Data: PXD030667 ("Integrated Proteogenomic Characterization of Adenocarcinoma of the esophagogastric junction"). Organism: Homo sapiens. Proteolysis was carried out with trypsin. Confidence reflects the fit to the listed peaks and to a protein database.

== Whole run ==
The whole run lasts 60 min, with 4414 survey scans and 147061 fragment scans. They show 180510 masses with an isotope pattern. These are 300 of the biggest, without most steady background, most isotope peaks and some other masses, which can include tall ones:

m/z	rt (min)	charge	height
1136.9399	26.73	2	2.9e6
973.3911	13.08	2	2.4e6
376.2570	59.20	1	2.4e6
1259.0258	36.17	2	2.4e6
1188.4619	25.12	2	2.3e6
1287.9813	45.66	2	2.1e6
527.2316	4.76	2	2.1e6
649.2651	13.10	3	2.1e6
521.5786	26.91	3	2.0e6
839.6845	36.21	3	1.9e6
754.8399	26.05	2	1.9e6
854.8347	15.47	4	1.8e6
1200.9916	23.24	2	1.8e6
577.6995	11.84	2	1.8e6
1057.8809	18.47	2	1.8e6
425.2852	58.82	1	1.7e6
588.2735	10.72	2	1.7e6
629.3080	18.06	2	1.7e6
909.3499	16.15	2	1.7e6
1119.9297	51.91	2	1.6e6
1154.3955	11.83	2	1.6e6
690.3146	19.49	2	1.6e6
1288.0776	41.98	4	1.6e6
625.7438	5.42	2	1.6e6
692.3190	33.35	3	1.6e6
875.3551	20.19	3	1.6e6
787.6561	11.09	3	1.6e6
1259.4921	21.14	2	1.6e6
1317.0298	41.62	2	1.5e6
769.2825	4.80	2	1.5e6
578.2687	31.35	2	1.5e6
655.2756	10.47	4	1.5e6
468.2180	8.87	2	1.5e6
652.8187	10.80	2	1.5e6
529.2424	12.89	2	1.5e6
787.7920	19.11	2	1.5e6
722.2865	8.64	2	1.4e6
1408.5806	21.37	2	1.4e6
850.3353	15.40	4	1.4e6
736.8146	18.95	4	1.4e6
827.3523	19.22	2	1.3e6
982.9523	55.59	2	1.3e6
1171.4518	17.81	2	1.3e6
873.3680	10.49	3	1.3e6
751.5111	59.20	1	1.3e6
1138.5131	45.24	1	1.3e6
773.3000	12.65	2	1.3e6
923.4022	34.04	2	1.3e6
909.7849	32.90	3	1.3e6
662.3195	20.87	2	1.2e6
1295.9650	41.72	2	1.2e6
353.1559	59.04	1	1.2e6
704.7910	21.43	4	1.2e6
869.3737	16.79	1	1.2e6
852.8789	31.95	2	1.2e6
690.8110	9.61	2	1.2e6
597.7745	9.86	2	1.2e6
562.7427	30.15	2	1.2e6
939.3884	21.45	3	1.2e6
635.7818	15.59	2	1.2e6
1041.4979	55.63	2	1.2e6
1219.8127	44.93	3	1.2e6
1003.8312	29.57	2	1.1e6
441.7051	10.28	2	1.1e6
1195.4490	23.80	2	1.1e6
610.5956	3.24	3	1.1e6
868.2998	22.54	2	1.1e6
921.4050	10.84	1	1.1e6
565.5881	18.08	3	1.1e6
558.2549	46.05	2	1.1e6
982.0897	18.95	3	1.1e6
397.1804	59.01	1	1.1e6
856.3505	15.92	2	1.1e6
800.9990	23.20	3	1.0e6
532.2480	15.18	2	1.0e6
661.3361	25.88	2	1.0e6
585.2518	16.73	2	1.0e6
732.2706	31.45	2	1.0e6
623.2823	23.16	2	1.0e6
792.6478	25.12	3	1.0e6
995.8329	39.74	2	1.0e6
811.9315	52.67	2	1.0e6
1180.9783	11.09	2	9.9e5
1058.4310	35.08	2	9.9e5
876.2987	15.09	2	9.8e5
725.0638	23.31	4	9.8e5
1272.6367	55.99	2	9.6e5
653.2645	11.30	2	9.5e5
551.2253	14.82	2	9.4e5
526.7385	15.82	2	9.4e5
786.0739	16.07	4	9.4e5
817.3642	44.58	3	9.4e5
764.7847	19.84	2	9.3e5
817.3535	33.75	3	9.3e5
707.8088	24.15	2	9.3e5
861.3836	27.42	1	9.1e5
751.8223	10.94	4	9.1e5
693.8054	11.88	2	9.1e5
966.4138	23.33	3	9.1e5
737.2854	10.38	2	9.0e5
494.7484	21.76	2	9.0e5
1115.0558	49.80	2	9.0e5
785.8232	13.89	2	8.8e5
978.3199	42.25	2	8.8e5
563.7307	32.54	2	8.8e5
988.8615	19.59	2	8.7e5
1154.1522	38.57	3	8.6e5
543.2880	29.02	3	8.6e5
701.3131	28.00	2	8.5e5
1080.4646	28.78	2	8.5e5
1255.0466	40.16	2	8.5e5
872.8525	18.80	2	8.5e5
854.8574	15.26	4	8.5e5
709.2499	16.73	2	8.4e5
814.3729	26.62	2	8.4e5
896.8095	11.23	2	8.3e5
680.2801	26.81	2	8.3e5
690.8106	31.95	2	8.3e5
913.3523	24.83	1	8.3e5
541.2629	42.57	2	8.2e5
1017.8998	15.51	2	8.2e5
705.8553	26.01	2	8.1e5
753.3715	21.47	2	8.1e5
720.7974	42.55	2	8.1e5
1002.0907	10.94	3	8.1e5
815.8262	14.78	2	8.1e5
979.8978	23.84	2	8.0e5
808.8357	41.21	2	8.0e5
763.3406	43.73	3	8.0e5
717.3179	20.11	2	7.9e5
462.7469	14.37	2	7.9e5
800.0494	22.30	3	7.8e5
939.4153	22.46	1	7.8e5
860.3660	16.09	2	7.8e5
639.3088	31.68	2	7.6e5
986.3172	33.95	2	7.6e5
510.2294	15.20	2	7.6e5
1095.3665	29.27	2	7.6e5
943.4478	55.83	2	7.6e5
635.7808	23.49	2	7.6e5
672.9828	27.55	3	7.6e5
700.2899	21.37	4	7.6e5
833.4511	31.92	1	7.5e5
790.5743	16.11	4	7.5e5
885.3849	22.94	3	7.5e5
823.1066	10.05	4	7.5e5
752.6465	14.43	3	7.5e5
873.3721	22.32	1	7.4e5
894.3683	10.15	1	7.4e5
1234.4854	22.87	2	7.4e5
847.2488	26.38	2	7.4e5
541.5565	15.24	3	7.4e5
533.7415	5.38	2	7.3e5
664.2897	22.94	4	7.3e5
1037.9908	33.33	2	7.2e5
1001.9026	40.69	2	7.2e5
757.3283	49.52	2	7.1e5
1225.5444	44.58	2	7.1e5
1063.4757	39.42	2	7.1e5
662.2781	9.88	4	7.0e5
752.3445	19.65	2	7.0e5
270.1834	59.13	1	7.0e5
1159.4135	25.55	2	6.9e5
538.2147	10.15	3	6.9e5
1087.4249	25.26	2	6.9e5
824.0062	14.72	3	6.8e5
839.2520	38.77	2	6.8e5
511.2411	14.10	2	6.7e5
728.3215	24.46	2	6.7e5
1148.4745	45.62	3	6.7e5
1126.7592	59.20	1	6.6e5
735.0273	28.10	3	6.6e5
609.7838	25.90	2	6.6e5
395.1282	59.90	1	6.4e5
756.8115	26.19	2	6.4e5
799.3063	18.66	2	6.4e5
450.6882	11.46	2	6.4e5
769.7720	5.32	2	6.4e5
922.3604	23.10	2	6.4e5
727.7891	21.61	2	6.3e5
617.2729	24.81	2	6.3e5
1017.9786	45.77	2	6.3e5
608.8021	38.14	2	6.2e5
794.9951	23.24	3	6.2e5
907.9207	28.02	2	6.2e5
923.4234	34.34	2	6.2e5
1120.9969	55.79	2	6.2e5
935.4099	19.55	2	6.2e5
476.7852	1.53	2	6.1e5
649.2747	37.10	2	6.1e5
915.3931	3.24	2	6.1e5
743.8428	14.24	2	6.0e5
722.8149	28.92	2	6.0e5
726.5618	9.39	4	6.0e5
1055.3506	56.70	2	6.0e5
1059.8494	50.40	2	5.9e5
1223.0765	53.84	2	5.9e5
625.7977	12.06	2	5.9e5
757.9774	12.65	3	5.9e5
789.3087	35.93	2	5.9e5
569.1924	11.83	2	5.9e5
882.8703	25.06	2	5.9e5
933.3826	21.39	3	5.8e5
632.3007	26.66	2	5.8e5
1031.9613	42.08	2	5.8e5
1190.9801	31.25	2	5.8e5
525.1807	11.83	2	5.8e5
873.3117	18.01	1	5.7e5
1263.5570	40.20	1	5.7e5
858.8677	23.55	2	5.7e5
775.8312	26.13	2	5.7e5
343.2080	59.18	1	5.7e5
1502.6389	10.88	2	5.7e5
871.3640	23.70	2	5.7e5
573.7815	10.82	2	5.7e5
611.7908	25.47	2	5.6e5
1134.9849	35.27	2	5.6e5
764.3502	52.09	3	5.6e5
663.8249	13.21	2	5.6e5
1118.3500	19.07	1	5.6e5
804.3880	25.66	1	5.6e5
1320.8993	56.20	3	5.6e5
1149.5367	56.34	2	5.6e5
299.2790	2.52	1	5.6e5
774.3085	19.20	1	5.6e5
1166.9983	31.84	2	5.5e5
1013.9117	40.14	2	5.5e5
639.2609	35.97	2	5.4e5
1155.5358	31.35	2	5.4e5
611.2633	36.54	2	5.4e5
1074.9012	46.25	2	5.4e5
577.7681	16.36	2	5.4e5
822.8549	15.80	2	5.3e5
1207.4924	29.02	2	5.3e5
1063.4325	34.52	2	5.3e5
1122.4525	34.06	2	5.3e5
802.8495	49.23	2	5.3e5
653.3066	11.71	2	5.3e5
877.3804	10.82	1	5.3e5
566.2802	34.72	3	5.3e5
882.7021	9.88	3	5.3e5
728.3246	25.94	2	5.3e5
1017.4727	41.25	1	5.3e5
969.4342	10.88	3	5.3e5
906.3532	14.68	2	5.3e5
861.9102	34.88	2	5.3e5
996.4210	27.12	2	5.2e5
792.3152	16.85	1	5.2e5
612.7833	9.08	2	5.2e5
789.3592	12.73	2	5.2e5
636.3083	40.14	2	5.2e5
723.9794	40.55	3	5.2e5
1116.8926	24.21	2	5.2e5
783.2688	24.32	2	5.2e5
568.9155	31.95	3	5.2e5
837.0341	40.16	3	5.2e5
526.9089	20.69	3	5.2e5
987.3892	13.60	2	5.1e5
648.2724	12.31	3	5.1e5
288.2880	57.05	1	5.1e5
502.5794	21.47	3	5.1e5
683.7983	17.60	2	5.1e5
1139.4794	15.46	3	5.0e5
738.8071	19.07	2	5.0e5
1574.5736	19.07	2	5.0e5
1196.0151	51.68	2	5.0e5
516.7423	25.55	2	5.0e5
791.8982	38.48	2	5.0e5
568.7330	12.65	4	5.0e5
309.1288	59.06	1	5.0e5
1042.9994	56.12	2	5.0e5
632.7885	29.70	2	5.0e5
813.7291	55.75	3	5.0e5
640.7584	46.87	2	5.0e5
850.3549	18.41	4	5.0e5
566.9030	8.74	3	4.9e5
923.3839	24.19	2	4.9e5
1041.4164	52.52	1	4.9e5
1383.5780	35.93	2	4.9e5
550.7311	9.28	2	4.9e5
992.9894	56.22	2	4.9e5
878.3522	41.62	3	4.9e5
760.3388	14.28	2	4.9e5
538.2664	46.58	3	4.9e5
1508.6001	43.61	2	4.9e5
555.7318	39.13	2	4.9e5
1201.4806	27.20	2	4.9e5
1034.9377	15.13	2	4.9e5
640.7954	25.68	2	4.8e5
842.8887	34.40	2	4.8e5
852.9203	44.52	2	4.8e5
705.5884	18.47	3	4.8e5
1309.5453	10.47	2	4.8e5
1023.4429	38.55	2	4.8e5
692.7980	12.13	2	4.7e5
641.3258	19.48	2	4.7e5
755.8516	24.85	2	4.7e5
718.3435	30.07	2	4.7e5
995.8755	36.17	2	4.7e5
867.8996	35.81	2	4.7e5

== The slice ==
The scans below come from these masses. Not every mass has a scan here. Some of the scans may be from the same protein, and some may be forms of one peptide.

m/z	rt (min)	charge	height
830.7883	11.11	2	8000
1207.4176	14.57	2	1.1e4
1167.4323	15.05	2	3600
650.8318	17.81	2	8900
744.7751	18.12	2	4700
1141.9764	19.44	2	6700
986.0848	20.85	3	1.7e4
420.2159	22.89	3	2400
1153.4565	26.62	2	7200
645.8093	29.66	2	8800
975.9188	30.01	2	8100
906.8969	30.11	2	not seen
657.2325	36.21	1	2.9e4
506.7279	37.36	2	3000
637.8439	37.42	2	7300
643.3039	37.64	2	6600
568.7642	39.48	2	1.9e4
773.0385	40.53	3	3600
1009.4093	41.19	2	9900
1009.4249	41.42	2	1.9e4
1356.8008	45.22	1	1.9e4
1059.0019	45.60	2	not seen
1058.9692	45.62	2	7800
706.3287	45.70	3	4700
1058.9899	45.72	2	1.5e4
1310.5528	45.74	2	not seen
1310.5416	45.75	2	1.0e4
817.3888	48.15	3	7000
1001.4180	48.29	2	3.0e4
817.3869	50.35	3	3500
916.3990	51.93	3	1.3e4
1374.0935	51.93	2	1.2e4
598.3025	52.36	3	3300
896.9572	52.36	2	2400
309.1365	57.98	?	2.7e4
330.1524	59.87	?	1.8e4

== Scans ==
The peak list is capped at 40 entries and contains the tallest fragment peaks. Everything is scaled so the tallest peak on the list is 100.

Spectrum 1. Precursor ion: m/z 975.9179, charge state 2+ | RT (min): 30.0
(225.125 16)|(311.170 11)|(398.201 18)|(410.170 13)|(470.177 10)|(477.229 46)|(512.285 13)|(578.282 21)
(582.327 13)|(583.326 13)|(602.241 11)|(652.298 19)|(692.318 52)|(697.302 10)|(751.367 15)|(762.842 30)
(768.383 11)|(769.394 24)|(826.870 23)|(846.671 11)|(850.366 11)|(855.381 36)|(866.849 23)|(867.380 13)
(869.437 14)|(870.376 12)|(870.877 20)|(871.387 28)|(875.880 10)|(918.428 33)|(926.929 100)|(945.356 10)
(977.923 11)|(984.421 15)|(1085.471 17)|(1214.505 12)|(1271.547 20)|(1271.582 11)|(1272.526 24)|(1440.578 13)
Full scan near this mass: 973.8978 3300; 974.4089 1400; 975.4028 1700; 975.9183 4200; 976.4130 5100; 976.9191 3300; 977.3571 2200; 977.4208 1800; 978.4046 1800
Peak identities: y4 477.23, y5 +T 578.28, y6 +N 692.32, y7 +Y 855.38, y8 +E 984.42, y9 +T 1085.47, y10 +E 1214.51, y14-H3PO4^2+ 762.84, y15-H3PO4^2+ 826.87, y15-H2O^2+ 866.85, b3-H2O 311.17, b6-H3PO4 582.33, b8-H3PO4 768.38, b9-H3PO4 869.44, precursor-H3PO4^2+ 926.93
Hits:
#1 LSQIS[Phospho]AGETEYNTQDSK - 98%

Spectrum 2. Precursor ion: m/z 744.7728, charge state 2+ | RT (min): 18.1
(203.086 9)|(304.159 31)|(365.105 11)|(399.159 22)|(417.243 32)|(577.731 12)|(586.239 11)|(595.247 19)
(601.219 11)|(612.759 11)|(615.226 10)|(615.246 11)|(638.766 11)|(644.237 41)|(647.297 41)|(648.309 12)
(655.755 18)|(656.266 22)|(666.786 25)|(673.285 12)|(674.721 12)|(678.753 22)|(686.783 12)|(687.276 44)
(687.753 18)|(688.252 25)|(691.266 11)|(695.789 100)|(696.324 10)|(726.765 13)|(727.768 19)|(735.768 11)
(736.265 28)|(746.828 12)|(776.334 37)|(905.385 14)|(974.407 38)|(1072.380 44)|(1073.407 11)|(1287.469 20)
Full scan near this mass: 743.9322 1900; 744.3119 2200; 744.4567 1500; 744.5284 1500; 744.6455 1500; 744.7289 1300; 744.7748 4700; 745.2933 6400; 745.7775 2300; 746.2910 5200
Peak identities: y2 +ER 304.16, y3 +I 417.24, y5 +DD 647.30, y6 +E 776.33, y7 +E 905.39, y8 +S[Phospho] 1072.38, y10 +SQ 1287.47, y10^2+ 644.24, y11^2+ +S 687.75, y8-H3PO4 974.41, y10-H3PO4^2+ 595.25, y11-H3PO4^2+ 638.77, y11-H2O^2+ 678.75, b4-H2O 399.16, precursor-H3PO4^2+ 695.79, precursor-H2O^2+ 735.77, precursor-NH3^2+ 736.27, y11^2+ 13C 688.25
Hits:
#1 NSSQS[Phospho]EEDDIER - 99%

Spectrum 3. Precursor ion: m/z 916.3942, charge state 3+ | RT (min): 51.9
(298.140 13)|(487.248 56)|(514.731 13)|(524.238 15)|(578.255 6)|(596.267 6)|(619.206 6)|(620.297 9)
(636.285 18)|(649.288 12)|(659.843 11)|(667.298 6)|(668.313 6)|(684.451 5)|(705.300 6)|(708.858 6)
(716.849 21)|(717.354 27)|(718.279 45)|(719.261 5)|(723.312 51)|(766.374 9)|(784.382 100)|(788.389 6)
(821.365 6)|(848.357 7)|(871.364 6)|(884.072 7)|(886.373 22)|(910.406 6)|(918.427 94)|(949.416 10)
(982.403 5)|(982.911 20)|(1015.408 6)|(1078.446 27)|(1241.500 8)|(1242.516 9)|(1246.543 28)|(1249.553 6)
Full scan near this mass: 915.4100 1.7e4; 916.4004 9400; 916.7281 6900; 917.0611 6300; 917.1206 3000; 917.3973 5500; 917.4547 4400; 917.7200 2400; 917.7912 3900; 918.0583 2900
Peak identities: y6 487.25, y9 +PEA 784.38, b5 636.29, b6 +S 723.31, b8 +PE 949.42, b9 +E 1078.45, b11 +PA 1246.54, y9-H2O 766.37, b6-H2O 705.30, precursor-H2O^3+ 910.41, int. EPA 298.14, int. PEEPA 524.24, int. PES[Phospho]PQV 718.28
Hits:
#1 FQSC[Carbamidomethyl]LSPEEPAPES[Phospho]PQVPEAPGGSAV - 90%

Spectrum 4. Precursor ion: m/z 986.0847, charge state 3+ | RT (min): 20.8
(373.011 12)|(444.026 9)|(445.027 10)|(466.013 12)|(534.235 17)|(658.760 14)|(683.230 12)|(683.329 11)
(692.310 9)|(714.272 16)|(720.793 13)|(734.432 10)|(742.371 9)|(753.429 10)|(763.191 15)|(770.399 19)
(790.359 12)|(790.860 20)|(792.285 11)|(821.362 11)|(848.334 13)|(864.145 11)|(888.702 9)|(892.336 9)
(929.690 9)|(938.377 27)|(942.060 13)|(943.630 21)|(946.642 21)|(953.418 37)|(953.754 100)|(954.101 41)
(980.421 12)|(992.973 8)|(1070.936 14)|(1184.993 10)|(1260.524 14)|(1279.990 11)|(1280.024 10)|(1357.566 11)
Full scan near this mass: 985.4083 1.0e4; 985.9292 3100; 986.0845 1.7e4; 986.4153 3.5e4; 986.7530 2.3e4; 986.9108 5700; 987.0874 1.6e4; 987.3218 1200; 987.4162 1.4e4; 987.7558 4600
Peak identities: y4 534.24, y6 +AS 692.31, y11^2+ 658.76, y21^2+ 1280.02, y12-H2O^2+ 714.27, b7-H2O 734.43, precursor-H3PO4^3+ 953.42, precursor-NH3^3+ 980.42, precursor-H3PO4^3+ 13C 953.75
Hits:
#1 VVQAPKEEEEDEQEAS[Phospho]EEKASEEEK - 40%
#2 VVQAPKEEEEDEQEASEEKAS[Phospho]EEEK - 15%

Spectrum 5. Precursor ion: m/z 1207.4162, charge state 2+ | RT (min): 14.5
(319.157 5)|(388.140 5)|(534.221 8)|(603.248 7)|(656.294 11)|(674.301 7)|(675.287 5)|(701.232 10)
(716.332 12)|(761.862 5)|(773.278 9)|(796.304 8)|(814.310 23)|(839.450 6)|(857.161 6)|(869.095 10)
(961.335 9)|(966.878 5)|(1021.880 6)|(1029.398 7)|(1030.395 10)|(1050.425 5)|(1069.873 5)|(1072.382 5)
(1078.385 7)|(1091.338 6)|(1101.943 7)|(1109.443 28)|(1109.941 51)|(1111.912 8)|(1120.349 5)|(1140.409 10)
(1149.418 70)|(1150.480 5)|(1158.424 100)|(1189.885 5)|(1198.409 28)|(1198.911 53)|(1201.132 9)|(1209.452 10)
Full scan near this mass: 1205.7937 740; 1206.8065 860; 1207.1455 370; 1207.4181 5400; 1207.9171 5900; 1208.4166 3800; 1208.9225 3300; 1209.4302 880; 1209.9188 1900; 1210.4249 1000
Peak identities: y5 701.23, y8 +EKA 1029.40, y17^2+ 1078.39, b3 +EEE 388.14, y6-H3PO4 674.30, y17-NH3^2+ 1069.87, precursor-H3PO4^2+ 1158.42, precursor-H2O^2+ 1198.41, precursor-NH3^2+ 1198.91
Hits:
#1 EEEEDEQEAS[Phospho]EEKAS[Phospho]EEEK - 90%

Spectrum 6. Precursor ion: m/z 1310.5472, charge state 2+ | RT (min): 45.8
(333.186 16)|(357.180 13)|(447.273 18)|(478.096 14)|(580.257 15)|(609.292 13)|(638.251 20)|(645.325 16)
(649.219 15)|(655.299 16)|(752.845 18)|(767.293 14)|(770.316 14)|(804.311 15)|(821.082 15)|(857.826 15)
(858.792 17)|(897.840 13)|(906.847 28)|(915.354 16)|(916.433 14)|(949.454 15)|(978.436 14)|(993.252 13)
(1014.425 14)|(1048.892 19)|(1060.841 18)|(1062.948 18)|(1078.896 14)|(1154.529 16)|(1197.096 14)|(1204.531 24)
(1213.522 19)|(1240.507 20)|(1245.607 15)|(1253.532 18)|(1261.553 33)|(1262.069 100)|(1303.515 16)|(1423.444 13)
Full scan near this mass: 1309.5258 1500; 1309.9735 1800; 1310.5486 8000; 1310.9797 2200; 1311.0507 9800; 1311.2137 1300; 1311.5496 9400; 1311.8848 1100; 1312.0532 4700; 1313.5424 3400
Peak identities: y2 +WK 333.19, y8 949.45, b16^2+ 915.35, y5-NH3 645.33, b16-NH3^2+ 906.85, b19-H2O^2+ 1078.90, precursor-H3PO4^2+ 1261.55
Hits:
#1 S[Phospho]EDSLLRNSDEEESASESELWK - 40%

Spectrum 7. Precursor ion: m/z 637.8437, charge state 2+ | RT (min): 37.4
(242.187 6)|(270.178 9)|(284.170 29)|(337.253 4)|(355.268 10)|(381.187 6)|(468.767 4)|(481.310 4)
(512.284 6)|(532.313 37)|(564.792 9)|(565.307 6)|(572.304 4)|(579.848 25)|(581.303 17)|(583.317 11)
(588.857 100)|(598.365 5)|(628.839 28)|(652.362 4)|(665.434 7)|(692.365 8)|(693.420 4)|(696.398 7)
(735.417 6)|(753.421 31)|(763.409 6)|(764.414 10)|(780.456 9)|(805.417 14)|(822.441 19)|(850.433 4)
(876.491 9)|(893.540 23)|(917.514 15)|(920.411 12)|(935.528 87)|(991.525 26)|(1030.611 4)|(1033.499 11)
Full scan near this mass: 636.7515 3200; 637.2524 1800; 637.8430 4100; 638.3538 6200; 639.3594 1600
Peak identities: y2 +HK 284.17, y4 +LD 512.28, y5 +A 583.32, y6 +L 696.40, y7 +G 753.42, y8 +S[Phospho] 920.41, y9 +L 1033.50, y10^2+ +K 581.30, b2 +IK 242.19, b3 +L 355.27, b6 +S[Phospho]GL 692.37, b7 +A 763.41, b8 +L 876.49, b9 +D 991.53, b10^2+ +H 564.79, y3-H2O 381.19, y5-H2O 565.31, y7-H2O 735.42, y8-H3PO4 822.44, y9-H3PO4 935.53, y10-H3PO4^2+ 532.31, y10-H2O^2+ 572.30, b3-H2O 337.25, b5-H3PO4 481.31, b7-H3PO4 665.43, b9-H3PO4 893.54, b10-H3PO4 1030.61, precursor-H3PO4^2+ 588.86, precursor-H2O^2+ 628.84
Hits:
#1 IKLS[Phospho]GLALDHK - 99%

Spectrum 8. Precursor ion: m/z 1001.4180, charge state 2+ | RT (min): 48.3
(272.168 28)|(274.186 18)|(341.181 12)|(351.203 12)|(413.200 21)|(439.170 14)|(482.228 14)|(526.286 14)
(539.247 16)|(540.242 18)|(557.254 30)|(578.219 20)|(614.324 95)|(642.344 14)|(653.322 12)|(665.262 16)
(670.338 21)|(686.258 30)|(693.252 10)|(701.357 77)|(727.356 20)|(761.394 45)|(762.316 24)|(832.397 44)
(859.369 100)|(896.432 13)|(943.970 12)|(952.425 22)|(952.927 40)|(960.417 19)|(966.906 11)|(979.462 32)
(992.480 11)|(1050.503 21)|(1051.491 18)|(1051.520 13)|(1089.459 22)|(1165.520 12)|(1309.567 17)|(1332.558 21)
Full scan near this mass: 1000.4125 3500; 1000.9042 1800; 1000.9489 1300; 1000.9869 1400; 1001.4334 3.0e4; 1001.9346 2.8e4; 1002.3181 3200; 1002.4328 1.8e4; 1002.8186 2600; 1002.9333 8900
Peak identities: y2 +VR 274.19, y5 +PQD 614.32, y6 +S 701.36, y7 +M 832.40, y8 +F 979.46, y9 +A 1050.50, y10 +D 1165.52, y12 +GS 1309.57, b5 578.22, b6 +D 693.25, b4-H3PO4 351.20, precursor-H3PO4^2+ 952.43, precursor-H3PO4^2+ 13C 952.93
Hits:
#1 APS[Phospho]LEDGSDAFMSPQDVR - 98%

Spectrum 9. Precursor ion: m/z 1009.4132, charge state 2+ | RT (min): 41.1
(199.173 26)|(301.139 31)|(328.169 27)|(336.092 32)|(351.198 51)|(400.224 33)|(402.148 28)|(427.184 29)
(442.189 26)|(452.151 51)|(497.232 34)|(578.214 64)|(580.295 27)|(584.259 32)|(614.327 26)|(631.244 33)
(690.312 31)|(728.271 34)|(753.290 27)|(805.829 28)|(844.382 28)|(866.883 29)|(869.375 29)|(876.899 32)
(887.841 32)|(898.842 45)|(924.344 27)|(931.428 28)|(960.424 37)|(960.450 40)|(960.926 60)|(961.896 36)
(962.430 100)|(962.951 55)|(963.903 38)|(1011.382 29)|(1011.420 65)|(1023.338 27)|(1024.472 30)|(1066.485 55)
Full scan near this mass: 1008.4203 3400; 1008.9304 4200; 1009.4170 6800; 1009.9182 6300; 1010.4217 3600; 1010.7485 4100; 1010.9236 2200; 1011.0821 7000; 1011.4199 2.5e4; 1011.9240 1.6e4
Relative to scan 8, this peptide measures about 15.99 Da heavier. The peaks in common include scan 8's b5 and y5. Shifted by that mass: scan 8's y9 to 1066.49.
Peak identities: y5 614.33, y9 1066.49, b3 +APS[Phospho] 336.09, b5 +LE 578.21, b4-H3PO4 351.20, precursor-H3PO4^2+ 960.42, precursor-H3PO4^2+ 13C 960.93
Hits:
#1 APS[Phospho]LEDGSDAFM[Oxidation]SPQDVR - 50%
#2 APSLEDGSDAFM[Oxidation]S[Phospho]PQDVR - 20%
#3 APSLEDGS[Phospho]DAFM[Oxidation]SPQDVR - 15%

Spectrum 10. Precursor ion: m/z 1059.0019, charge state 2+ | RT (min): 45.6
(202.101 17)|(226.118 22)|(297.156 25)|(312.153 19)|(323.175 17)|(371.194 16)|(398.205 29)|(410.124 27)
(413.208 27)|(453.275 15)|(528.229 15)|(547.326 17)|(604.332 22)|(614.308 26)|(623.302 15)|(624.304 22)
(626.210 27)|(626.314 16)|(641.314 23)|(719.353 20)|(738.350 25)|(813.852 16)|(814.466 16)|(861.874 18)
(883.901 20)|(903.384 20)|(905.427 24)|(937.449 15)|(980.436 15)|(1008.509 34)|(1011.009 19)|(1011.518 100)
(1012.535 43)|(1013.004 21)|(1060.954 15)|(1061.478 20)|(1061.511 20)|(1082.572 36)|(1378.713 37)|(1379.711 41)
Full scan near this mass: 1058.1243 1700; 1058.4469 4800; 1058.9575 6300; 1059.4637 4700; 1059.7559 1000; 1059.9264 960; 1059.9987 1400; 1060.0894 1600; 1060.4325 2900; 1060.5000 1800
Peak identities: y3 +HEK 413.21, y8 1011.52, y9 +A 1082.57, y12 +PQA 1378.71, b5 626.21, b5-H3PO4 528.23, b6-H3PO4 641.31, b9-H3PO4 937.45, b10-H3PO4 1008.51, int. PQA 297.16, y12 13C 1379.71
Hits:
#1 S[Phospho]ESLELPQAAPPQIYHEK - 85%

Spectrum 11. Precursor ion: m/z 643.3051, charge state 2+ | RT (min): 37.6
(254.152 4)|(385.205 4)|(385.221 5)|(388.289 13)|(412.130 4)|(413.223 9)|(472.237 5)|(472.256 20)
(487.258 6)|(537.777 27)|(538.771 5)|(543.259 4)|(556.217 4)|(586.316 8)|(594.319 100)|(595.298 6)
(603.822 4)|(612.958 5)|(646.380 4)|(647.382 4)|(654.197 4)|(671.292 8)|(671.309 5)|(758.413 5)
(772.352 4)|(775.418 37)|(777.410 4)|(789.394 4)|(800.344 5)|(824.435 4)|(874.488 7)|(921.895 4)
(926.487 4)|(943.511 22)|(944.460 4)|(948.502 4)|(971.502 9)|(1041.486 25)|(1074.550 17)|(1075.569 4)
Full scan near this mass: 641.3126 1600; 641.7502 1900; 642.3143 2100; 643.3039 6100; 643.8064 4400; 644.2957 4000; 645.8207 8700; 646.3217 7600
Peak identities: y3 +LKK 388.29, y5 +EE 646.38, y6 +E 775.42, y7 +V 874.49, y8 +S[Phospho] 1041.49, b3 +LMS[Phospho] 412.13, y8-H3PO4 943.51, y8-H3PO4^2+ 472.26, y9-H3PO4 1074.55, y9-H3PO4^2+ 537.78, b4-H3PO4 413.22, b6-H3PO4 671.31, b7-H3PO4 800.34, precursor-H3PO4^2+ 594.32
Hits:
#1 LMS[Phospho]VEEELKK - 99%

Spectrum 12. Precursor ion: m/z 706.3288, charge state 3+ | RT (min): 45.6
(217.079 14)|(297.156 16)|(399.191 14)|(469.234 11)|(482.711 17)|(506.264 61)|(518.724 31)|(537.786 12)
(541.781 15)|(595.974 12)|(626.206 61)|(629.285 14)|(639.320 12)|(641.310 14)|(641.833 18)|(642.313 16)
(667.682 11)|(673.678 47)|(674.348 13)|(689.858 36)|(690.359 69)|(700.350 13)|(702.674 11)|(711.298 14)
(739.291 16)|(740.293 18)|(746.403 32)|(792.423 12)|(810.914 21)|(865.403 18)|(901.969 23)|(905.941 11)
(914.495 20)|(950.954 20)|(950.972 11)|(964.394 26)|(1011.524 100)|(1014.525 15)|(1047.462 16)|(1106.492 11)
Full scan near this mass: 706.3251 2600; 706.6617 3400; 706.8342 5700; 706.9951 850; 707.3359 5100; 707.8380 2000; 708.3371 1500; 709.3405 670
Peak identities: y8 1011.52, y8^2+ 506.26, y9^2+ +A 541.78, y12^2+ +PQA 689.86, y13^2+ +L 746.40, y14^2+ +E 810.91, y16^2+ +S[Phospho]L 950.97, b2 +SE 217.08, b5 +S[Phospho]LE 626.21, b6 +L 739.29, b8 +PQ 964.39, b10 +AA 1106.49, y16-H3PO4^2+ 901.97, b4-H3PO4 399.19, b6-H3PO4 641.31, a6 711.30, precursor-H3PO4^3+ 673.68, int. PQA 297.16, int. PQIYH 639.32
Hits:
#1 SES[Phospho]LELPQAAPPQIYHEK - 85%

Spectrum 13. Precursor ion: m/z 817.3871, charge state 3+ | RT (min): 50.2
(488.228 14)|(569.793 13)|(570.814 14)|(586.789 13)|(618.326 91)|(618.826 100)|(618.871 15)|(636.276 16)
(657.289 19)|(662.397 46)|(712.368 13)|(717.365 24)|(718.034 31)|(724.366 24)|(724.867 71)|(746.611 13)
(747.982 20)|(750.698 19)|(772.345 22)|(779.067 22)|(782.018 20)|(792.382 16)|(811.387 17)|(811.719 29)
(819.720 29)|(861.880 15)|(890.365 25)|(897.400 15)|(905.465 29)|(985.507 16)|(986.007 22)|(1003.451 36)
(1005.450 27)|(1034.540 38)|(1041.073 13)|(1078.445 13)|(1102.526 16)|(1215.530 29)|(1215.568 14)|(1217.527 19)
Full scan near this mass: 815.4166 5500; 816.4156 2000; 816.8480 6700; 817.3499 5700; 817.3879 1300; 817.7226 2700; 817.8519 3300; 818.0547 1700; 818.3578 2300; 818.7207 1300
Peak identities: y10^2+ 569.79, y11^2+ +P 618.33, y13^2+ +PD 724.37, y18^2+ 985.51, b8 890.37, b9 +I 1003.45, b11 +PD 1215.53, b8-H3PO4 792.38, b9-H3PO4 905.47, precursor-H2O^3+ 811.39, precursor-NH3^3+ 811.72, y11^2+ 13C 618.83, y18^2+ 13C 986.01
Hits:
#1 T[Phospho]TTPPPSQIPDPPFSSPITPHR - 30%
#2 TTT[Phospho]PPPSQIPDPPFSSPITPHR - 20%
#3 TT[Phospho]TPPPSQIPDPPFSSPITPHR - 10%

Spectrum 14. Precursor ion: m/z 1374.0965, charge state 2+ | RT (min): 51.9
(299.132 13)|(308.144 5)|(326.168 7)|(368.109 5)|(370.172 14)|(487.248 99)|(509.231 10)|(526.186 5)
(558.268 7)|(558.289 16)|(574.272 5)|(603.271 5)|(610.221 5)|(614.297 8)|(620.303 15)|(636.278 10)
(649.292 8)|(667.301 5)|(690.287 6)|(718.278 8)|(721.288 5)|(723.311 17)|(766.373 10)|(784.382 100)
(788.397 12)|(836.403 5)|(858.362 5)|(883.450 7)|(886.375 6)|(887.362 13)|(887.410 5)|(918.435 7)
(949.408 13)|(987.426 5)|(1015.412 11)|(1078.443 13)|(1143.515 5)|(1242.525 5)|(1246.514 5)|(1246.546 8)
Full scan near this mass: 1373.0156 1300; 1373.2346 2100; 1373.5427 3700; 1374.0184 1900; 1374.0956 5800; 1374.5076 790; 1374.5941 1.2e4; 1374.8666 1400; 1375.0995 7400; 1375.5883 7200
Same neutral mass as scan 3, at another charge and at about the same time. Recurring here: that scan's b5, b6, b8, b9, b11, y6 and y9.
Peak identities: y6 487.25, y7 +A 558.29, y9 +PE 784.38, y10 +V 883.45, b5 636.28, b6 +S 723.31, b8 +PE 949.41, b9 +E 1078.44, b11 +PA 1246.55, y9-H2O 766.37, int. PGGS 299.13, int. VPE 326.17, int. PGGSA 370.17, int. PEAPGG 509.23, int. PES[Phospho]PQV 718.28
Hits:
#1 FQSC[Carbamidomethyl]LSPEEPAPES[Phospho]PQVPEAPGGSAV - 90%

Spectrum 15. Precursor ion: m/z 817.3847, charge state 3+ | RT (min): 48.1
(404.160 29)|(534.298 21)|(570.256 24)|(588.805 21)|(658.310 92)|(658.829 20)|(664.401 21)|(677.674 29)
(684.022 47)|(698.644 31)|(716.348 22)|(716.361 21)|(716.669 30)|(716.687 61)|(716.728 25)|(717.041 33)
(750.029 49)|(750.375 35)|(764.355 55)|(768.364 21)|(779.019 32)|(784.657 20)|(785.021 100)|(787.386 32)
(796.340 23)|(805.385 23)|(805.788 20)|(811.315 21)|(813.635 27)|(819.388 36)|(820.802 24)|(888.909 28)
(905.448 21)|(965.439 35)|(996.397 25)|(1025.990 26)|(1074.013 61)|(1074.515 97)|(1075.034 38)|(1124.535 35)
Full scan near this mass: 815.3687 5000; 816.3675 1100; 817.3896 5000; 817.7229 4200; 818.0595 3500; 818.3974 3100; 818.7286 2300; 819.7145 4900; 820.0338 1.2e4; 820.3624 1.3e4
Peak identities: y11^2+ 658.31, y13^2+ +PD 764.36, y19^2+ 1074.01, y19^3+ 716.35, y20^2+ +T 1124.54, y20^3+ 750.03, y19^2+ 13C 1074.52
Hits:
#1 TTTPPPSQIPDPPFSS[Phospho]PITPHR - 30%
#2 TTTPPPSQIPDPPFSSPIT[Phospho]PHR - 20%
#3 TTTPPPSQIPDPPFS[Phospho]SPITPHR - 10%

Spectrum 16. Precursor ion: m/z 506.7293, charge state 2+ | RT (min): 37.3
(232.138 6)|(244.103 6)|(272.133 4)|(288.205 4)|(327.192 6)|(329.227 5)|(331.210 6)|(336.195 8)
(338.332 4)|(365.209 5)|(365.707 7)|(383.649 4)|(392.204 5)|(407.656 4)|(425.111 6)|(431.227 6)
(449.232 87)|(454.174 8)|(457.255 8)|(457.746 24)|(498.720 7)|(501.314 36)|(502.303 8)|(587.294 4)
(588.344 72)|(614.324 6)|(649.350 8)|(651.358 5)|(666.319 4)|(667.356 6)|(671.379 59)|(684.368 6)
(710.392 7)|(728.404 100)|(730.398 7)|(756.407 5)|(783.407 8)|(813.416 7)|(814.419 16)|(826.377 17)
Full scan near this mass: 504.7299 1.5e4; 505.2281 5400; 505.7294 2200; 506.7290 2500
Peak identities: y2 +GR 232.14, y3 +V 331.21, y5 +GL 501.31, y6 +S 588.34, y8 +GT[Phospho] 826.38, y7-H3PO4 671.38, y7-H3PO4^2+ 336.20, y8-H3PO4 728.40, precursor-H3PO4^2+ 457.75
Hits:
#1 WGT[Phospho]SGLVGR - 95%

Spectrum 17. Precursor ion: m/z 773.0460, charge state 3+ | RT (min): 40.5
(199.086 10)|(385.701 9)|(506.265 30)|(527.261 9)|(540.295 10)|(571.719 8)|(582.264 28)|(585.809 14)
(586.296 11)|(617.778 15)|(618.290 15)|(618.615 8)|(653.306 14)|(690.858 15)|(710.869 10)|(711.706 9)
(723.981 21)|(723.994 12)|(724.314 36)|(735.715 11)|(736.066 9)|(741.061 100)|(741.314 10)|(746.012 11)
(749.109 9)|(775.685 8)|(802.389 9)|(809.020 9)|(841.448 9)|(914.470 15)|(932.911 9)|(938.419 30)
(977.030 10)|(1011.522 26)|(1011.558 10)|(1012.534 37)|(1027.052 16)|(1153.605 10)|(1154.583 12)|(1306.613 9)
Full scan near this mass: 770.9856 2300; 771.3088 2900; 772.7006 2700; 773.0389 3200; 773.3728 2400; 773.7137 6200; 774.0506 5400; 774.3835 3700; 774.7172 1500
Peak identities: y7 914.47, y8 +P 1011.52, y8^2+ 506.27, y10 +AA 1153.61, b8 938.42, b10^2+ +PQ 582.26, b12^2+ +AA 653.31, y8 13C 1012.53
Hits:
#1 AKS[Phospho]ESLELPQAAPPQIYHEK selected as M+1 - 40%
#2 AKSES[Phospho]LELPQAAPPQIYHEK selected as M+1 - 25%

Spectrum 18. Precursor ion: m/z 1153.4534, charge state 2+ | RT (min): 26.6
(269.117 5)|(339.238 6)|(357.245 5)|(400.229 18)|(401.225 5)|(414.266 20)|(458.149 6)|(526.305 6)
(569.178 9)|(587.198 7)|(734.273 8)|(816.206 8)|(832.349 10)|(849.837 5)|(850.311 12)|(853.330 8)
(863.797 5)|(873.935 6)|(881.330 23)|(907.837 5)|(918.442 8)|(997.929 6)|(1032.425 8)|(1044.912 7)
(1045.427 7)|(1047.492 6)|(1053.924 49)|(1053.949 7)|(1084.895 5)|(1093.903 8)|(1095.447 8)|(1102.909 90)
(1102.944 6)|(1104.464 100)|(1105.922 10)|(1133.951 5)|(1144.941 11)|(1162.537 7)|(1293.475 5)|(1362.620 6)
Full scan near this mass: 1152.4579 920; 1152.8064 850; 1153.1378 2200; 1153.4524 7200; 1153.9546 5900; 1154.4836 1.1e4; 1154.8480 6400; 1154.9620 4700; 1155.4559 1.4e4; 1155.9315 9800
Peak identities: y3 +PIK 357.25, y4 +G 414.27, y10 918.44, y11 +E 1047.49, y12 +D 1162.54, y14 +EA 1362.62, y19^2+ 997.93, b7 816.21, y3-H2O 339.24, y20-H2O^2+ 1032.43, b5-H3PO4 458.15, b6-H3PO4 587.20, precursor-H3PO4^2+ 1104.46, precursor-NH3^2+ 1144.94
Hits:
#1 S[Phospho]GSEDEMKEADESTGSGDGPIK - 70%
#2 SGS[Phospho]EDEMKEADESTGSGDGPIK - 15%

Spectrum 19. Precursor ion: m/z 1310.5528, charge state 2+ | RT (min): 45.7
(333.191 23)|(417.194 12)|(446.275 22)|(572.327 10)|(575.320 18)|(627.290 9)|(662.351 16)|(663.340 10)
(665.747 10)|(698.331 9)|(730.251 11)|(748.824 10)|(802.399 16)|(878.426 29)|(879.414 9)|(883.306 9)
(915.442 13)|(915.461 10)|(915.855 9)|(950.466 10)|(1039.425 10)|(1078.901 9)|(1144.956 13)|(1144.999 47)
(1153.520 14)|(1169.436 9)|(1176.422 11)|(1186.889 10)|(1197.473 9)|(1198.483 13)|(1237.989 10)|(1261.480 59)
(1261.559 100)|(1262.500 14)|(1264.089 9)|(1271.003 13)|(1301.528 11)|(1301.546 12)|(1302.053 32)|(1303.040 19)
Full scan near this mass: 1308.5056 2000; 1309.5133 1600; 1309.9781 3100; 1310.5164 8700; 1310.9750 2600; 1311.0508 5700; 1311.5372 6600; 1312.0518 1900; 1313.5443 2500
Peak identities: y2 +WK 333.19, y3 +L 446.28, y4 +E 575.32, y5 +S 662.35, y7 +SE 878.43, y19^2+ 1145.00, b8 915.46, b10 +S[Phospho]D 1197.47, y20-H3PO4^2+ 1153.52, b6-H2O 627.29, b19-H2O^2+ 1078.90, precursor-H3PO4^2+ 1261.56, precursor-H2O^2+ 1301.55, precursor-NH3^2+ 1302.05, b10 13C 1198.48
Hits:
#1 SEDSLLRNS[Phospho]DEEESASESELWK - 55%
#2 SEDS[Phospho]LLRNSDEEESASESELWK - 20%
#3 S[Phospho]EDSLLRNSDEEESASESELWK - 10%

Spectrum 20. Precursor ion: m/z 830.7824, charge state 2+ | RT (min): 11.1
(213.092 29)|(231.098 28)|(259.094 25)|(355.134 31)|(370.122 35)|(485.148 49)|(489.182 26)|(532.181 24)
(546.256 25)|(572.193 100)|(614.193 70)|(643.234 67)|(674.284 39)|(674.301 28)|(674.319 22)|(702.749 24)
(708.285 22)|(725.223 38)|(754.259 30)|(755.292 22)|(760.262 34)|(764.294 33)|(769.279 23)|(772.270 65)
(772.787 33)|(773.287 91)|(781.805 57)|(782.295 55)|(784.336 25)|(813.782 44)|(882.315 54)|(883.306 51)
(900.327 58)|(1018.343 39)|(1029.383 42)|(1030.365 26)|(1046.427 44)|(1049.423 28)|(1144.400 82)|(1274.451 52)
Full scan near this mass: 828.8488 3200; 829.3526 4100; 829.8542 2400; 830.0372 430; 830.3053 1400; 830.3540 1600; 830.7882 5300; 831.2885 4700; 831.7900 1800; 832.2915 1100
Peak identities: y4 572.19, y5 +A 643.23, y6 +E 772.27, y7 +Q 900.33, y8 +E 1029.38, y9 +D 1144.40, b2 +EE 259.09, b8 1018.34, y6-H3PO4 674.30, y6-H2O 754.26, y7-H2O 882.32, y7-NH3 883.31, y9-H3PO4 1046.43, b3-H2O 370.12, b5-H2O 614.19, a2 231.10, precursor-H3PO4^2+ 781.81
Hits:
#1 EEEEDEQEAS[Phospho]EEK - 99%

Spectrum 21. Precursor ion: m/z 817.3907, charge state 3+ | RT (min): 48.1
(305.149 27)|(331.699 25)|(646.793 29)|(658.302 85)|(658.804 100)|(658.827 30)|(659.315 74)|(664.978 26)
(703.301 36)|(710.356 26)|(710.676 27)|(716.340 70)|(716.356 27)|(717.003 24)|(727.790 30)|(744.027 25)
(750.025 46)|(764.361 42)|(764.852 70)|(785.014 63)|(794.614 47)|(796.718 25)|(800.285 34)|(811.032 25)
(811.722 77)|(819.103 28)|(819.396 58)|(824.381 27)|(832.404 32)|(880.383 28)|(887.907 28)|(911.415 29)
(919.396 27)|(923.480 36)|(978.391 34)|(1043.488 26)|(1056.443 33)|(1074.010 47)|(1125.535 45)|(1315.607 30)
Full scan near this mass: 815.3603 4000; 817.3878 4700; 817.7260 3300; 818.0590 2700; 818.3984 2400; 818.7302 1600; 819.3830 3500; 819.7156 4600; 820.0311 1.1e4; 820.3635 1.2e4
Peak identities: y11 1315.61, y11^2+ 658.30, y13^2+ +PD 764.36, y19^2+ 1074.01, y19^3+ 716.34, y20^3+ +T 750.03, b9 923.48, precursor-NH3^3+ 811.72, y11^2+ 13C 658.80
Hits:
#1 TTTPPPSQIPDPPFSS[Phospho]PITPHR - 30%
#2 TTTPPPSQIPDPPFSSPIT[Phospho]PHR - 20%
#3 TTTPPPSQIPDPPFS[Phospho]SPITPHR - 10%

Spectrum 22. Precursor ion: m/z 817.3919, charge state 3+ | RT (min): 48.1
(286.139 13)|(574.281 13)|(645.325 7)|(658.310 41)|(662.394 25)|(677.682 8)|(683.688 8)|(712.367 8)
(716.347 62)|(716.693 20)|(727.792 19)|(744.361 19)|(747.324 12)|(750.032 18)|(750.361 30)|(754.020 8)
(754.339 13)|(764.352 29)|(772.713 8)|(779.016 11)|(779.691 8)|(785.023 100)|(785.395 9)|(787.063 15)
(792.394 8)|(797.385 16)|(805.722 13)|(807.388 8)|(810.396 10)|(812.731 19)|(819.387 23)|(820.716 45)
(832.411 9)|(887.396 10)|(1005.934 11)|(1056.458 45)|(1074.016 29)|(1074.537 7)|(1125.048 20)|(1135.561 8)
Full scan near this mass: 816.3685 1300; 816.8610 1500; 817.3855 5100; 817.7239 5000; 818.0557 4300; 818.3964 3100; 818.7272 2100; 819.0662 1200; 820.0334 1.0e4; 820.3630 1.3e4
Peak identities: y11^2+ 658.31, y13^2+ +PD 764.35, y19^2+ 1074.02, y19^3+ 716.35, y20^3+ +T 750.03, b8 810.40, b11 +IPD 1135.56, b3-H2O 286.14, y20^3+ 13C 750.36
Hits:
#1 TTTPPPSQIPDPPFSSPIT[Phospho]PHR - 30%
#2 TTTPPPSQIPDPPFSS[Phospho]PITPHR - 25%

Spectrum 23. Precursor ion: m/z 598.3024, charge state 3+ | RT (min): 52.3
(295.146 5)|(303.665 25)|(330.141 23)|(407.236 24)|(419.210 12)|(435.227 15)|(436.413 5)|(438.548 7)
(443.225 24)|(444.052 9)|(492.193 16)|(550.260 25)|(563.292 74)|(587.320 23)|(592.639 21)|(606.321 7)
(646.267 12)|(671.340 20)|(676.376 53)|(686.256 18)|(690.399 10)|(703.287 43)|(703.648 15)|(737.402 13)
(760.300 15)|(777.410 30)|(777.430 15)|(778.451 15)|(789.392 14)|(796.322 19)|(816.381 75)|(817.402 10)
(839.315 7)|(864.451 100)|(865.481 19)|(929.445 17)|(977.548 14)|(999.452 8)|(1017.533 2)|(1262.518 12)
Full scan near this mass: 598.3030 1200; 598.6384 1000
Peak identities: y3 +YPR 435.23, y4 +Q 563.29, y5 +L 676.38, y6 +T 777.43, y7 +S 864.45, y8 +L 977.55, b4 492.19, b6 +PN 703.29, b7 +L 816.38, b8 +L 929.45, b6-NH3 686.26, b9-NH3 999.45, b10-H2O^2+ 550.26, b12-NH3^2+ 671.34, precursor-NH3^3+ 592.64
Hits:
#1 GRT[Phospho]PPNLLSTLQYPR - 99%

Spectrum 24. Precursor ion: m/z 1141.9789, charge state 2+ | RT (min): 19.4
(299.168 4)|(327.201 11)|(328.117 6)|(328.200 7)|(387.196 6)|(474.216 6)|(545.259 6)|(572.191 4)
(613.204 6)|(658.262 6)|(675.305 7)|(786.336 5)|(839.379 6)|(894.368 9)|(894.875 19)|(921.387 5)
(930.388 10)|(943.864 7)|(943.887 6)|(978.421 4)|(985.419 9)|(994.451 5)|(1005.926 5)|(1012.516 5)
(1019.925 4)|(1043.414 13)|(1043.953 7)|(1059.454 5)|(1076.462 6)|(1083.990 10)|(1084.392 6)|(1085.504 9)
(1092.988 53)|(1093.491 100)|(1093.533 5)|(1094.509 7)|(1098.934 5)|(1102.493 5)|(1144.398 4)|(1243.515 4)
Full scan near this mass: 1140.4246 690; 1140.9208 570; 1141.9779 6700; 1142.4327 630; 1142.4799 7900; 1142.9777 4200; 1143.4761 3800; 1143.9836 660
Peak identities: y4 572.19, y9 1144.40, b3 +VVQ 327.20, y4-H3PO4 474.22, y5-H3PO4 545.26, y15-H3PO4^2+ 894.37, b18-H3PO4^2+ 1019.93, precursor-H3PO4^2+ 1092.99, precursor-H3PO4^2+ 13C 1093.49
Hits:
#1 VVQAPKEEEEDEQEAS[Phospho]EEK - 90%

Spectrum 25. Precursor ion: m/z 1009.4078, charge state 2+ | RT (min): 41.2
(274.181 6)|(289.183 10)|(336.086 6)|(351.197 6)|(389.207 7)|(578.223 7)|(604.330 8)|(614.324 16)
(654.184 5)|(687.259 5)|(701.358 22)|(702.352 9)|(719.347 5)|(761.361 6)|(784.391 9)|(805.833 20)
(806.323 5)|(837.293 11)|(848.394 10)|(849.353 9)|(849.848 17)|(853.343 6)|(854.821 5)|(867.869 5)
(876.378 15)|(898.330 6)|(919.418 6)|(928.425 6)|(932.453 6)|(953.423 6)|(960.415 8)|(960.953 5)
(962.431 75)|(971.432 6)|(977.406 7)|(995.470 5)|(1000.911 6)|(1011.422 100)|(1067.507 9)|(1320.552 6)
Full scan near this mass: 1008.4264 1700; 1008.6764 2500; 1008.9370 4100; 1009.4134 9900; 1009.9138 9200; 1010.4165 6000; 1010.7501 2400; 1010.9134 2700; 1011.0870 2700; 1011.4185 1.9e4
Against scan 8, this peptide measures about 15.98 Da heavier. The peaks in common include that scan's y5 and y6. Moved by the same mass: that scan's y7 to 848.39.
Peak identities: y5 614.32, y6 +S 701.36, y7 +M[Oxidation] 848.39, y8 +F 995.47, b8 837.29, y7-CH4SO 784.39, y16-H3PO4^2+ 876.38, b4-H2O 351.20, precursor-H3PO4^2+ 960.42, precursor-NH3^2+ 1000.91
Hits:
#1 APSLEDGS[Phospho]DAFM[Oxidation]SPQDVR - 50%
#2 APS[Phospho]LEDGSDAFM[Oxidation]SPQDVR - 35%

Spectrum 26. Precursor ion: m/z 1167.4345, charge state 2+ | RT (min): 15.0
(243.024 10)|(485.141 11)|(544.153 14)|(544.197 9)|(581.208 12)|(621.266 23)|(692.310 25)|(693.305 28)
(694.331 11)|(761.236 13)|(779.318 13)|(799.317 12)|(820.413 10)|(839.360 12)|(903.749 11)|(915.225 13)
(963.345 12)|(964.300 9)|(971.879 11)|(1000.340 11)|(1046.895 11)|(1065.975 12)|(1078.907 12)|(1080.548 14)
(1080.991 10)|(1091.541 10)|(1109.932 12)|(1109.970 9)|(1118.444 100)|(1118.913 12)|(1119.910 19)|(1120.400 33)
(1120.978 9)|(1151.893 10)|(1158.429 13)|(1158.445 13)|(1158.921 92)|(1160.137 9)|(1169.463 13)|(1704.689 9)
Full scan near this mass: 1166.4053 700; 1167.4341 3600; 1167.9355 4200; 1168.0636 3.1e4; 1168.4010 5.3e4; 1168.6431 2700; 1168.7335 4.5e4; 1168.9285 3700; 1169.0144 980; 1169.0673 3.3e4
Peak identities: y5 621.27, y6 +A 692.31, y7 +K 820.41, b6 761.24, b8-H2O 1000.34, precursor-H3PO4^2+ 1118.44, precursor-H2O^2+ 1158.43, precursor-NH3^2+ 1158.92
Hits:
#1 EEEEDEQEAS[Phospho]EEKASEEEK - 60%

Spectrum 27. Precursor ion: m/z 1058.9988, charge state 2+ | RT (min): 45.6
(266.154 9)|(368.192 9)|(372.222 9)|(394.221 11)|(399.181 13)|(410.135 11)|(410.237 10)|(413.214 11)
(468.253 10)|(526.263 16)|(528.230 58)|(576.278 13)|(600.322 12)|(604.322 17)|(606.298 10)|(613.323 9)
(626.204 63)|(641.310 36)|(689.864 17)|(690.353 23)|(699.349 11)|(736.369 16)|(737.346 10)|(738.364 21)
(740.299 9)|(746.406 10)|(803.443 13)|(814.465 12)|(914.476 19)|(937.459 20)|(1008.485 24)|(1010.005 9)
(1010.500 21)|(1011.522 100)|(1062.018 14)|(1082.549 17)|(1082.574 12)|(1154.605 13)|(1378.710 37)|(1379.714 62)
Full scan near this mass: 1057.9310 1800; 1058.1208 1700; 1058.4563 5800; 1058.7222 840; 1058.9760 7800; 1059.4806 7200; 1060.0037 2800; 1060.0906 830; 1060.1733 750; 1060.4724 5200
The same precursor as scan 10 and at about the same time. The peaks in common include scan 10's b5, y3, y8, y9 and y12.
Peak identities: y3 +HEK 413.21, y4 +Y 576.28, y7 +PQI 914.48, y8 +P 1011.52, y9 +A 1082.57, y12 +PQA 1378.71, y12^2+ 689.86, y13^2+ +L 746.41, b5 626.20, b4-H3PO4 399.18, b5-H3PO4 528.23, b6-H3PO4 641.31, b7-H3PO4 738.36, b9-H3PO4 937.46, b10-H3PO4 1008.49, precursor-H3PO4^2+ 1010.01, int. PQAA 368.19, int. LPQA 410.24, precursor-H3PO4^2+ 13C 1010.50
Hits:
#1 S[Phospho]ESLELPQAAPPQIYHEK - 95%

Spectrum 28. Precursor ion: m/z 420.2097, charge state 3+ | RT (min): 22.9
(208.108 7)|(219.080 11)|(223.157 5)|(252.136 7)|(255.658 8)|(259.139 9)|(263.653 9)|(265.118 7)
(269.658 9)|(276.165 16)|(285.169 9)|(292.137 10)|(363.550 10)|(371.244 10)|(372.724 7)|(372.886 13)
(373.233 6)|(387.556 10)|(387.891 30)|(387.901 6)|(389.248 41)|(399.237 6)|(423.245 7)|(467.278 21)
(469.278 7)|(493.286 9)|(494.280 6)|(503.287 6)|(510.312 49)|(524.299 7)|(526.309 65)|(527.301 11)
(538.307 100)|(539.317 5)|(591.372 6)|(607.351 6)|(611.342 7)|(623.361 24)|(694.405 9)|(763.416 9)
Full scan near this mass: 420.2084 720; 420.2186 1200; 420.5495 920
Peak identities: y2 +TR 276.17, y3 +I 389.25, y4 +H 526.31, y4^2+ 263.65, y5 +P 623.36, y6 +A 694.41, b2 +RQ 285.17, y2-NH3 259.14, y3-H2O 371.24, y7-H3PO4 763.42, b4-H3PO4 467.28, b5-H3PO4 538.31, b5-H3PO4^2+ 269.66, precursor-H3PO4^3+ 387.56
Hits:
#1 RQLS[Phospho]APHITR - 90%

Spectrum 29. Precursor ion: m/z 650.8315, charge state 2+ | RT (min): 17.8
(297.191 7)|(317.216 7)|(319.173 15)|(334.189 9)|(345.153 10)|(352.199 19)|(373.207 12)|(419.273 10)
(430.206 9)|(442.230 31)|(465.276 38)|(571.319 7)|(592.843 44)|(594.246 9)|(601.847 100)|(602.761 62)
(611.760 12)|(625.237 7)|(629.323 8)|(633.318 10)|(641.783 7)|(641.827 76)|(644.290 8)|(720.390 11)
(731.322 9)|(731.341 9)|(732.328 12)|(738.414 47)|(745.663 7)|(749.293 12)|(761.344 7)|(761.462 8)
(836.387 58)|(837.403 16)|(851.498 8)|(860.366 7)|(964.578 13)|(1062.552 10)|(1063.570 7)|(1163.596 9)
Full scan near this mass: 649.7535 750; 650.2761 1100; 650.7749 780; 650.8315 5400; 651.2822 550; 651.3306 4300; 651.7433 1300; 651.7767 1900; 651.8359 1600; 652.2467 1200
Peak identities: y3 +PEK 373.21, y7 836.39, y9 +II 1062.55, y10 +T 1163.60, b3 +HTI 352.20, b4 +I 465.28, b7 +PAK 761.46, y4-H3PO4 442.23, y7-H3PO4 738.41, y8-H3PO4 851.50, y9-H3PO4 964.58, b3-H2O 334.19, precursor-H3PO4^2+ 601.85, precursor-H2O^2+ 641.83, int. PAK 297.19
Hits:
#1 HTIIPAKS[Phospho]PEK - 99%

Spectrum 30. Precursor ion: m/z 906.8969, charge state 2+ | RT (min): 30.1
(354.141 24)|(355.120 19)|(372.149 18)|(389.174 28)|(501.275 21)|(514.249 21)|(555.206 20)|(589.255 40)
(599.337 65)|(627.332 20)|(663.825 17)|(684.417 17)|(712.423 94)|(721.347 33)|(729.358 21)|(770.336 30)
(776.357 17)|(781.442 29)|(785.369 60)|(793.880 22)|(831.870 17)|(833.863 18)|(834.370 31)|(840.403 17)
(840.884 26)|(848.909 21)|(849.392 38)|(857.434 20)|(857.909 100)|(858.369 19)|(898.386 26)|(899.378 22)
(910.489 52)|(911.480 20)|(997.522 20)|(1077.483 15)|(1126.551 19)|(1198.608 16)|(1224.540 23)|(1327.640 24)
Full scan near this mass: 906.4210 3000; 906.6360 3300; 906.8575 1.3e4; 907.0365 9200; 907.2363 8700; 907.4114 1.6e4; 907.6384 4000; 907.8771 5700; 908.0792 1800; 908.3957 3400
Peak identities: y3 +NQQ 389.17, y5 +AE 589.26, b5 599.34, b6 +L 712.42, b10 1224.54, b14^2+ 833.86, y3-NH3 372.15, b7-H3PO4 781.44, b8-H3PO4 910.49, b9-H3PO4 997.52, b9-H2O 1077.48, b10-H3PO4 1126.55, b12-H3PO4^2+ 663.83, precursor-H3PO4^2+ 857.91, precursor-NH3^2+ 898.39, b14^2+ 13C 834.37
Hits:
#1 IKEEVLS[Phospho]ESEAENQQ - 98%

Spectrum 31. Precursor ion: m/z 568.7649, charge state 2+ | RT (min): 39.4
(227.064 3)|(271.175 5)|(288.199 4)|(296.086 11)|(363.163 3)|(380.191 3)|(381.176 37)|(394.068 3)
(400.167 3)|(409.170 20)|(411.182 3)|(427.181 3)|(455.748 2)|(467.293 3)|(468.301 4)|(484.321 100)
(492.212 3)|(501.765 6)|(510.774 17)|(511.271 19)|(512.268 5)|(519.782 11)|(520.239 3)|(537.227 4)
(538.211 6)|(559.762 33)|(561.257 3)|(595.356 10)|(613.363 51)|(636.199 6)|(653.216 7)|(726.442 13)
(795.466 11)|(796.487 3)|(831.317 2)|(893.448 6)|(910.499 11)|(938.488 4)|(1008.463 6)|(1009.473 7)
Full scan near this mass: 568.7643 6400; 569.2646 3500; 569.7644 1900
Peak identities: y2 +LR 288.20, y4 +PV 484.32, y5 +E 613.36, y6 +L 726.44, y7 +S[Phospho] 893.45, y8 +D 1008.46, b5 653.22, y2-NH3 271.18, y4-NH3 467.29, y5-H2O 595.36, y7-H3PO4 795.47, y8-H3PO4 910.50, y8-H3PO4^2+ 455.75, b2-NH3 227.06, b3-NH3 394.07, b5-NH3 636.20, b7-H2O 831.32, precursor-H3PO4^2+ 519.78, precursor-H2O^2+ 559.76, y8 13C 1009.47
Hits:
#1 QDS[Phospho]LEPVLR - 99%

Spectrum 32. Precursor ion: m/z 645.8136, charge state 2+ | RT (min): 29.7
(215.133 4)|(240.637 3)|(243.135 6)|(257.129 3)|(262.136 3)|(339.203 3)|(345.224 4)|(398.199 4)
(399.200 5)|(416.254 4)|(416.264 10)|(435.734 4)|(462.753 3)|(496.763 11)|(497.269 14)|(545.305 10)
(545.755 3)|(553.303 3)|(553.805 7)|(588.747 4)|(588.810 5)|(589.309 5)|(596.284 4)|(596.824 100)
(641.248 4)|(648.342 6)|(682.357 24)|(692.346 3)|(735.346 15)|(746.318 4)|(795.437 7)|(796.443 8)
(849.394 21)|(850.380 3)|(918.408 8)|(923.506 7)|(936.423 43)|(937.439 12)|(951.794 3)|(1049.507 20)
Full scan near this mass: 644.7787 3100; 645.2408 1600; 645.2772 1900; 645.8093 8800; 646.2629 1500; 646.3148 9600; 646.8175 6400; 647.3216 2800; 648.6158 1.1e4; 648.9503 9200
Peak identities: y3 +AVR 345.22, y4 +A 416.26, y5 +E 545.31, y6 +H 682.36, y7 +I 795.44, y8 +Q 923.51, y9^2+ +S[Phospho] 545.76, b6 746.32, y9-H3PO4^2+ 496.76, y10-H3PO4^2+ 553.30, b4-H3PO4 398.20, b6-H3PO4 648.34, precursor-H3PO4^2+ 596.82
Hits:
#1 SLS[Phospho]QIHEAAVR - 99%

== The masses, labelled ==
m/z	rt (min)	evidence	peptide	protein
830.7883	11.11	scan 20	EEEEDEQEAS[Phospho]EEK	SERPINA10
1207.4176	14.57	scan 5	EEEEDEQEAS[Phospho]EEKAS[Phospho]EEEK	SERPINA10
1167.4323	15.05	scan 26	EEEEDEQEAS[Phospho]EEKASEEEK (uncertain)	SERPINA10, if the peptide is right
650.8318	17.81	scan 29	HTIIPAKS[Phospho]PEK	MYOF
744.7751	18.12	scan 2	NSSQS[Phospho]EEDDIER	BNIP3
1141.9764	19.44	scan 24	VVQAPKEEEEDEQEAS[Phospho]EEK	SERPINA10
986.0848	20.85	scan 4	VVQAPKEEEEDEQEAS[Phospho]EEKASEEEK (only a guess)	SERPINA10, if the peptide is right
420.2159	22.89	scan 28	RQLS[Phospho]APHITR	FAM83G
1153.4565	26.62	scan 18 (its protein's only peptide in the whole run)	S[Phospho]GSEDEMKEADESTGSGDGPIK (site uncertain)	CLGN (rests on one peptide)
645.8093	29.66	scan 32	SLS[Phospho]QIHEAAVR	MYOF
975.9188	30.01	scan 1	LSQIS[Phospho]AGETEYNTQDSK	NBEAL1
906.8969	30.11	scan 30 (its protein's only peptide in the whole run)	IKEEVLS[Phospho]ESEAENQQ	ANAPC4 (rests on one peptide)
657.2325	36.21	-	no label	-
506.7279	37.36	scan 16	WGT[Phospho]SGLVGR	MYOF
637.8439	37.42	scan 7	IKLS[Phospho]GLALDHK	SLC43A1
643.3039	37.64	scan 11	LMS[Phospho]VEEELKK	DAB2IP
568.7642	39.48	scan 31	QDS[Phospho]LEPVLR	TSC22D3
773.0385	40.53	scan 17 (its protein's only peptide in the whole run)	AKS[Phospho]ESLELPQAAPPQIYHEK selected as M+1 (only a guess)	JOSD1, if the peptide is right (rests on one peptide)
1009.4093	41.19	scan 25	APSLEDGS[Phospho]DAFM[Oxidation]SPQDVR (site uncertain)	SLC43A1
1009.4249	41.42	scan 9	APS[Phospho]LEDGSDAFM[Oxidation]SPQDVR (site uncertain)	SLC43A1
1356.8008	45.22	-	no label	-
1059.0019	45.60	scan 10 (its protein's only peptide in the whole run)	S[Phospho]ESLELPQAAPPQIYHEK	JOSD1 (rests on one peptide)
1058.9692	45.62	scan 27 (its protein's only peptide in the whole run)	S[Phospho]ESLELPQAAPPQIYHEK	JOSD1 (rests on one peptide)
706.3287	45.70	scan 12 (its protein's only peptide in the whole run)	SES[Phospho]LELPQAAPPQIYHEK	JOSD1 (rests on one peptide)
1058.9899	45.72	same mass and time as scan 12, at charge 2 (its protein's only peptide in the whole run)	SES[Phospho]LELPQAAPPQIYHEK	JOSD1 (rests on one peptide)
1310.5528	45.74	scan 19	SEDSLLRNS[Phospho]DEEESASESELWK (site uncertain)	FRA10AC1
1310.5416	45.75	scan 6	S[Phospho]EDSLLRNSDEEESASESELWK (only a guess)	FRA10AC1, if the peptide is right
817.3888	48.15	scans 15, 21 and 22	TTTPPPSQIPDPPFSSPIT[Phospho]PHR (only a guess)	NBEAL1, if the peptide is right
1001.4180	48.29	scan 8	APS[Phospho]LEDGSDAFMSPQDVR	SLC43A1
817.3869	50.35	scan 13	T[Phospho]TTPPPSQIPDPPFSSPITPHR (only a guess)	NBEAL1, if the peptide is right
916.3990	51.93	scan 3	FQSC[Carbamidomethyl]LSPEEPAPES[Phospho]PQVPEAPGGSAV	TSC22D3 (or a close relative)
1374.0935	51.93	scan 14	FQSC[Carbamidomethyl]LSPEEPAPES[Phospho]PQVPEAPGGSAV	TSC22D3 (or a close relative)
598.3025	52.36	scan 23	GRT[Phospho]PPNLLSTLQYPR	DAB2IP
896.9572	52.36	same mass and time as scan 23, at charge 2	GRT[Phospho]PPNLLSTLQYPR	DAB2IP
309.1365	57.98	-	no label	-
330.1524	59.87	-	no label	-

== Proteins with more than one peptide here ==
- Scans 3, 14 and 31: 2 peptides of Isoform 2 of TSC22 domain family protein 3 (TSC22D3, Q99576-3). These scans cover residues 71-79 and 175-200 of its 200 residues. 1 of the peptides could also come from a close relative.
- Scans 5, 20 and 24: 3 peptides of Protein Z-dependent protease inhibitor (SERPINA10, Q9UK55). These scans cover residues 41-65 of its 444 residues. Scans 4 and 26 may belong here too.
- Scans 7, 8, 9 and 25: 2 peptides of Large neutral amino acids transporter small subunit 3 (SLC43A1, O75387). These scans cover residues 234-244 and 265-282 of its 559 residues.
- Scans 11 and 23: 2 peptides of Disabled homolog 2-interacting protein (DAB2IP, Q5VWQ8). These scans cover residues 933-947 and 1106-1115 of its 1189 residues.
- Scans 16, 29 and 32: 3 peptides of Myoferlin (MYOF, Q9NZM1). These scans cover residues 729-739, 874-882 and 1908-1918 of its 2061 residues.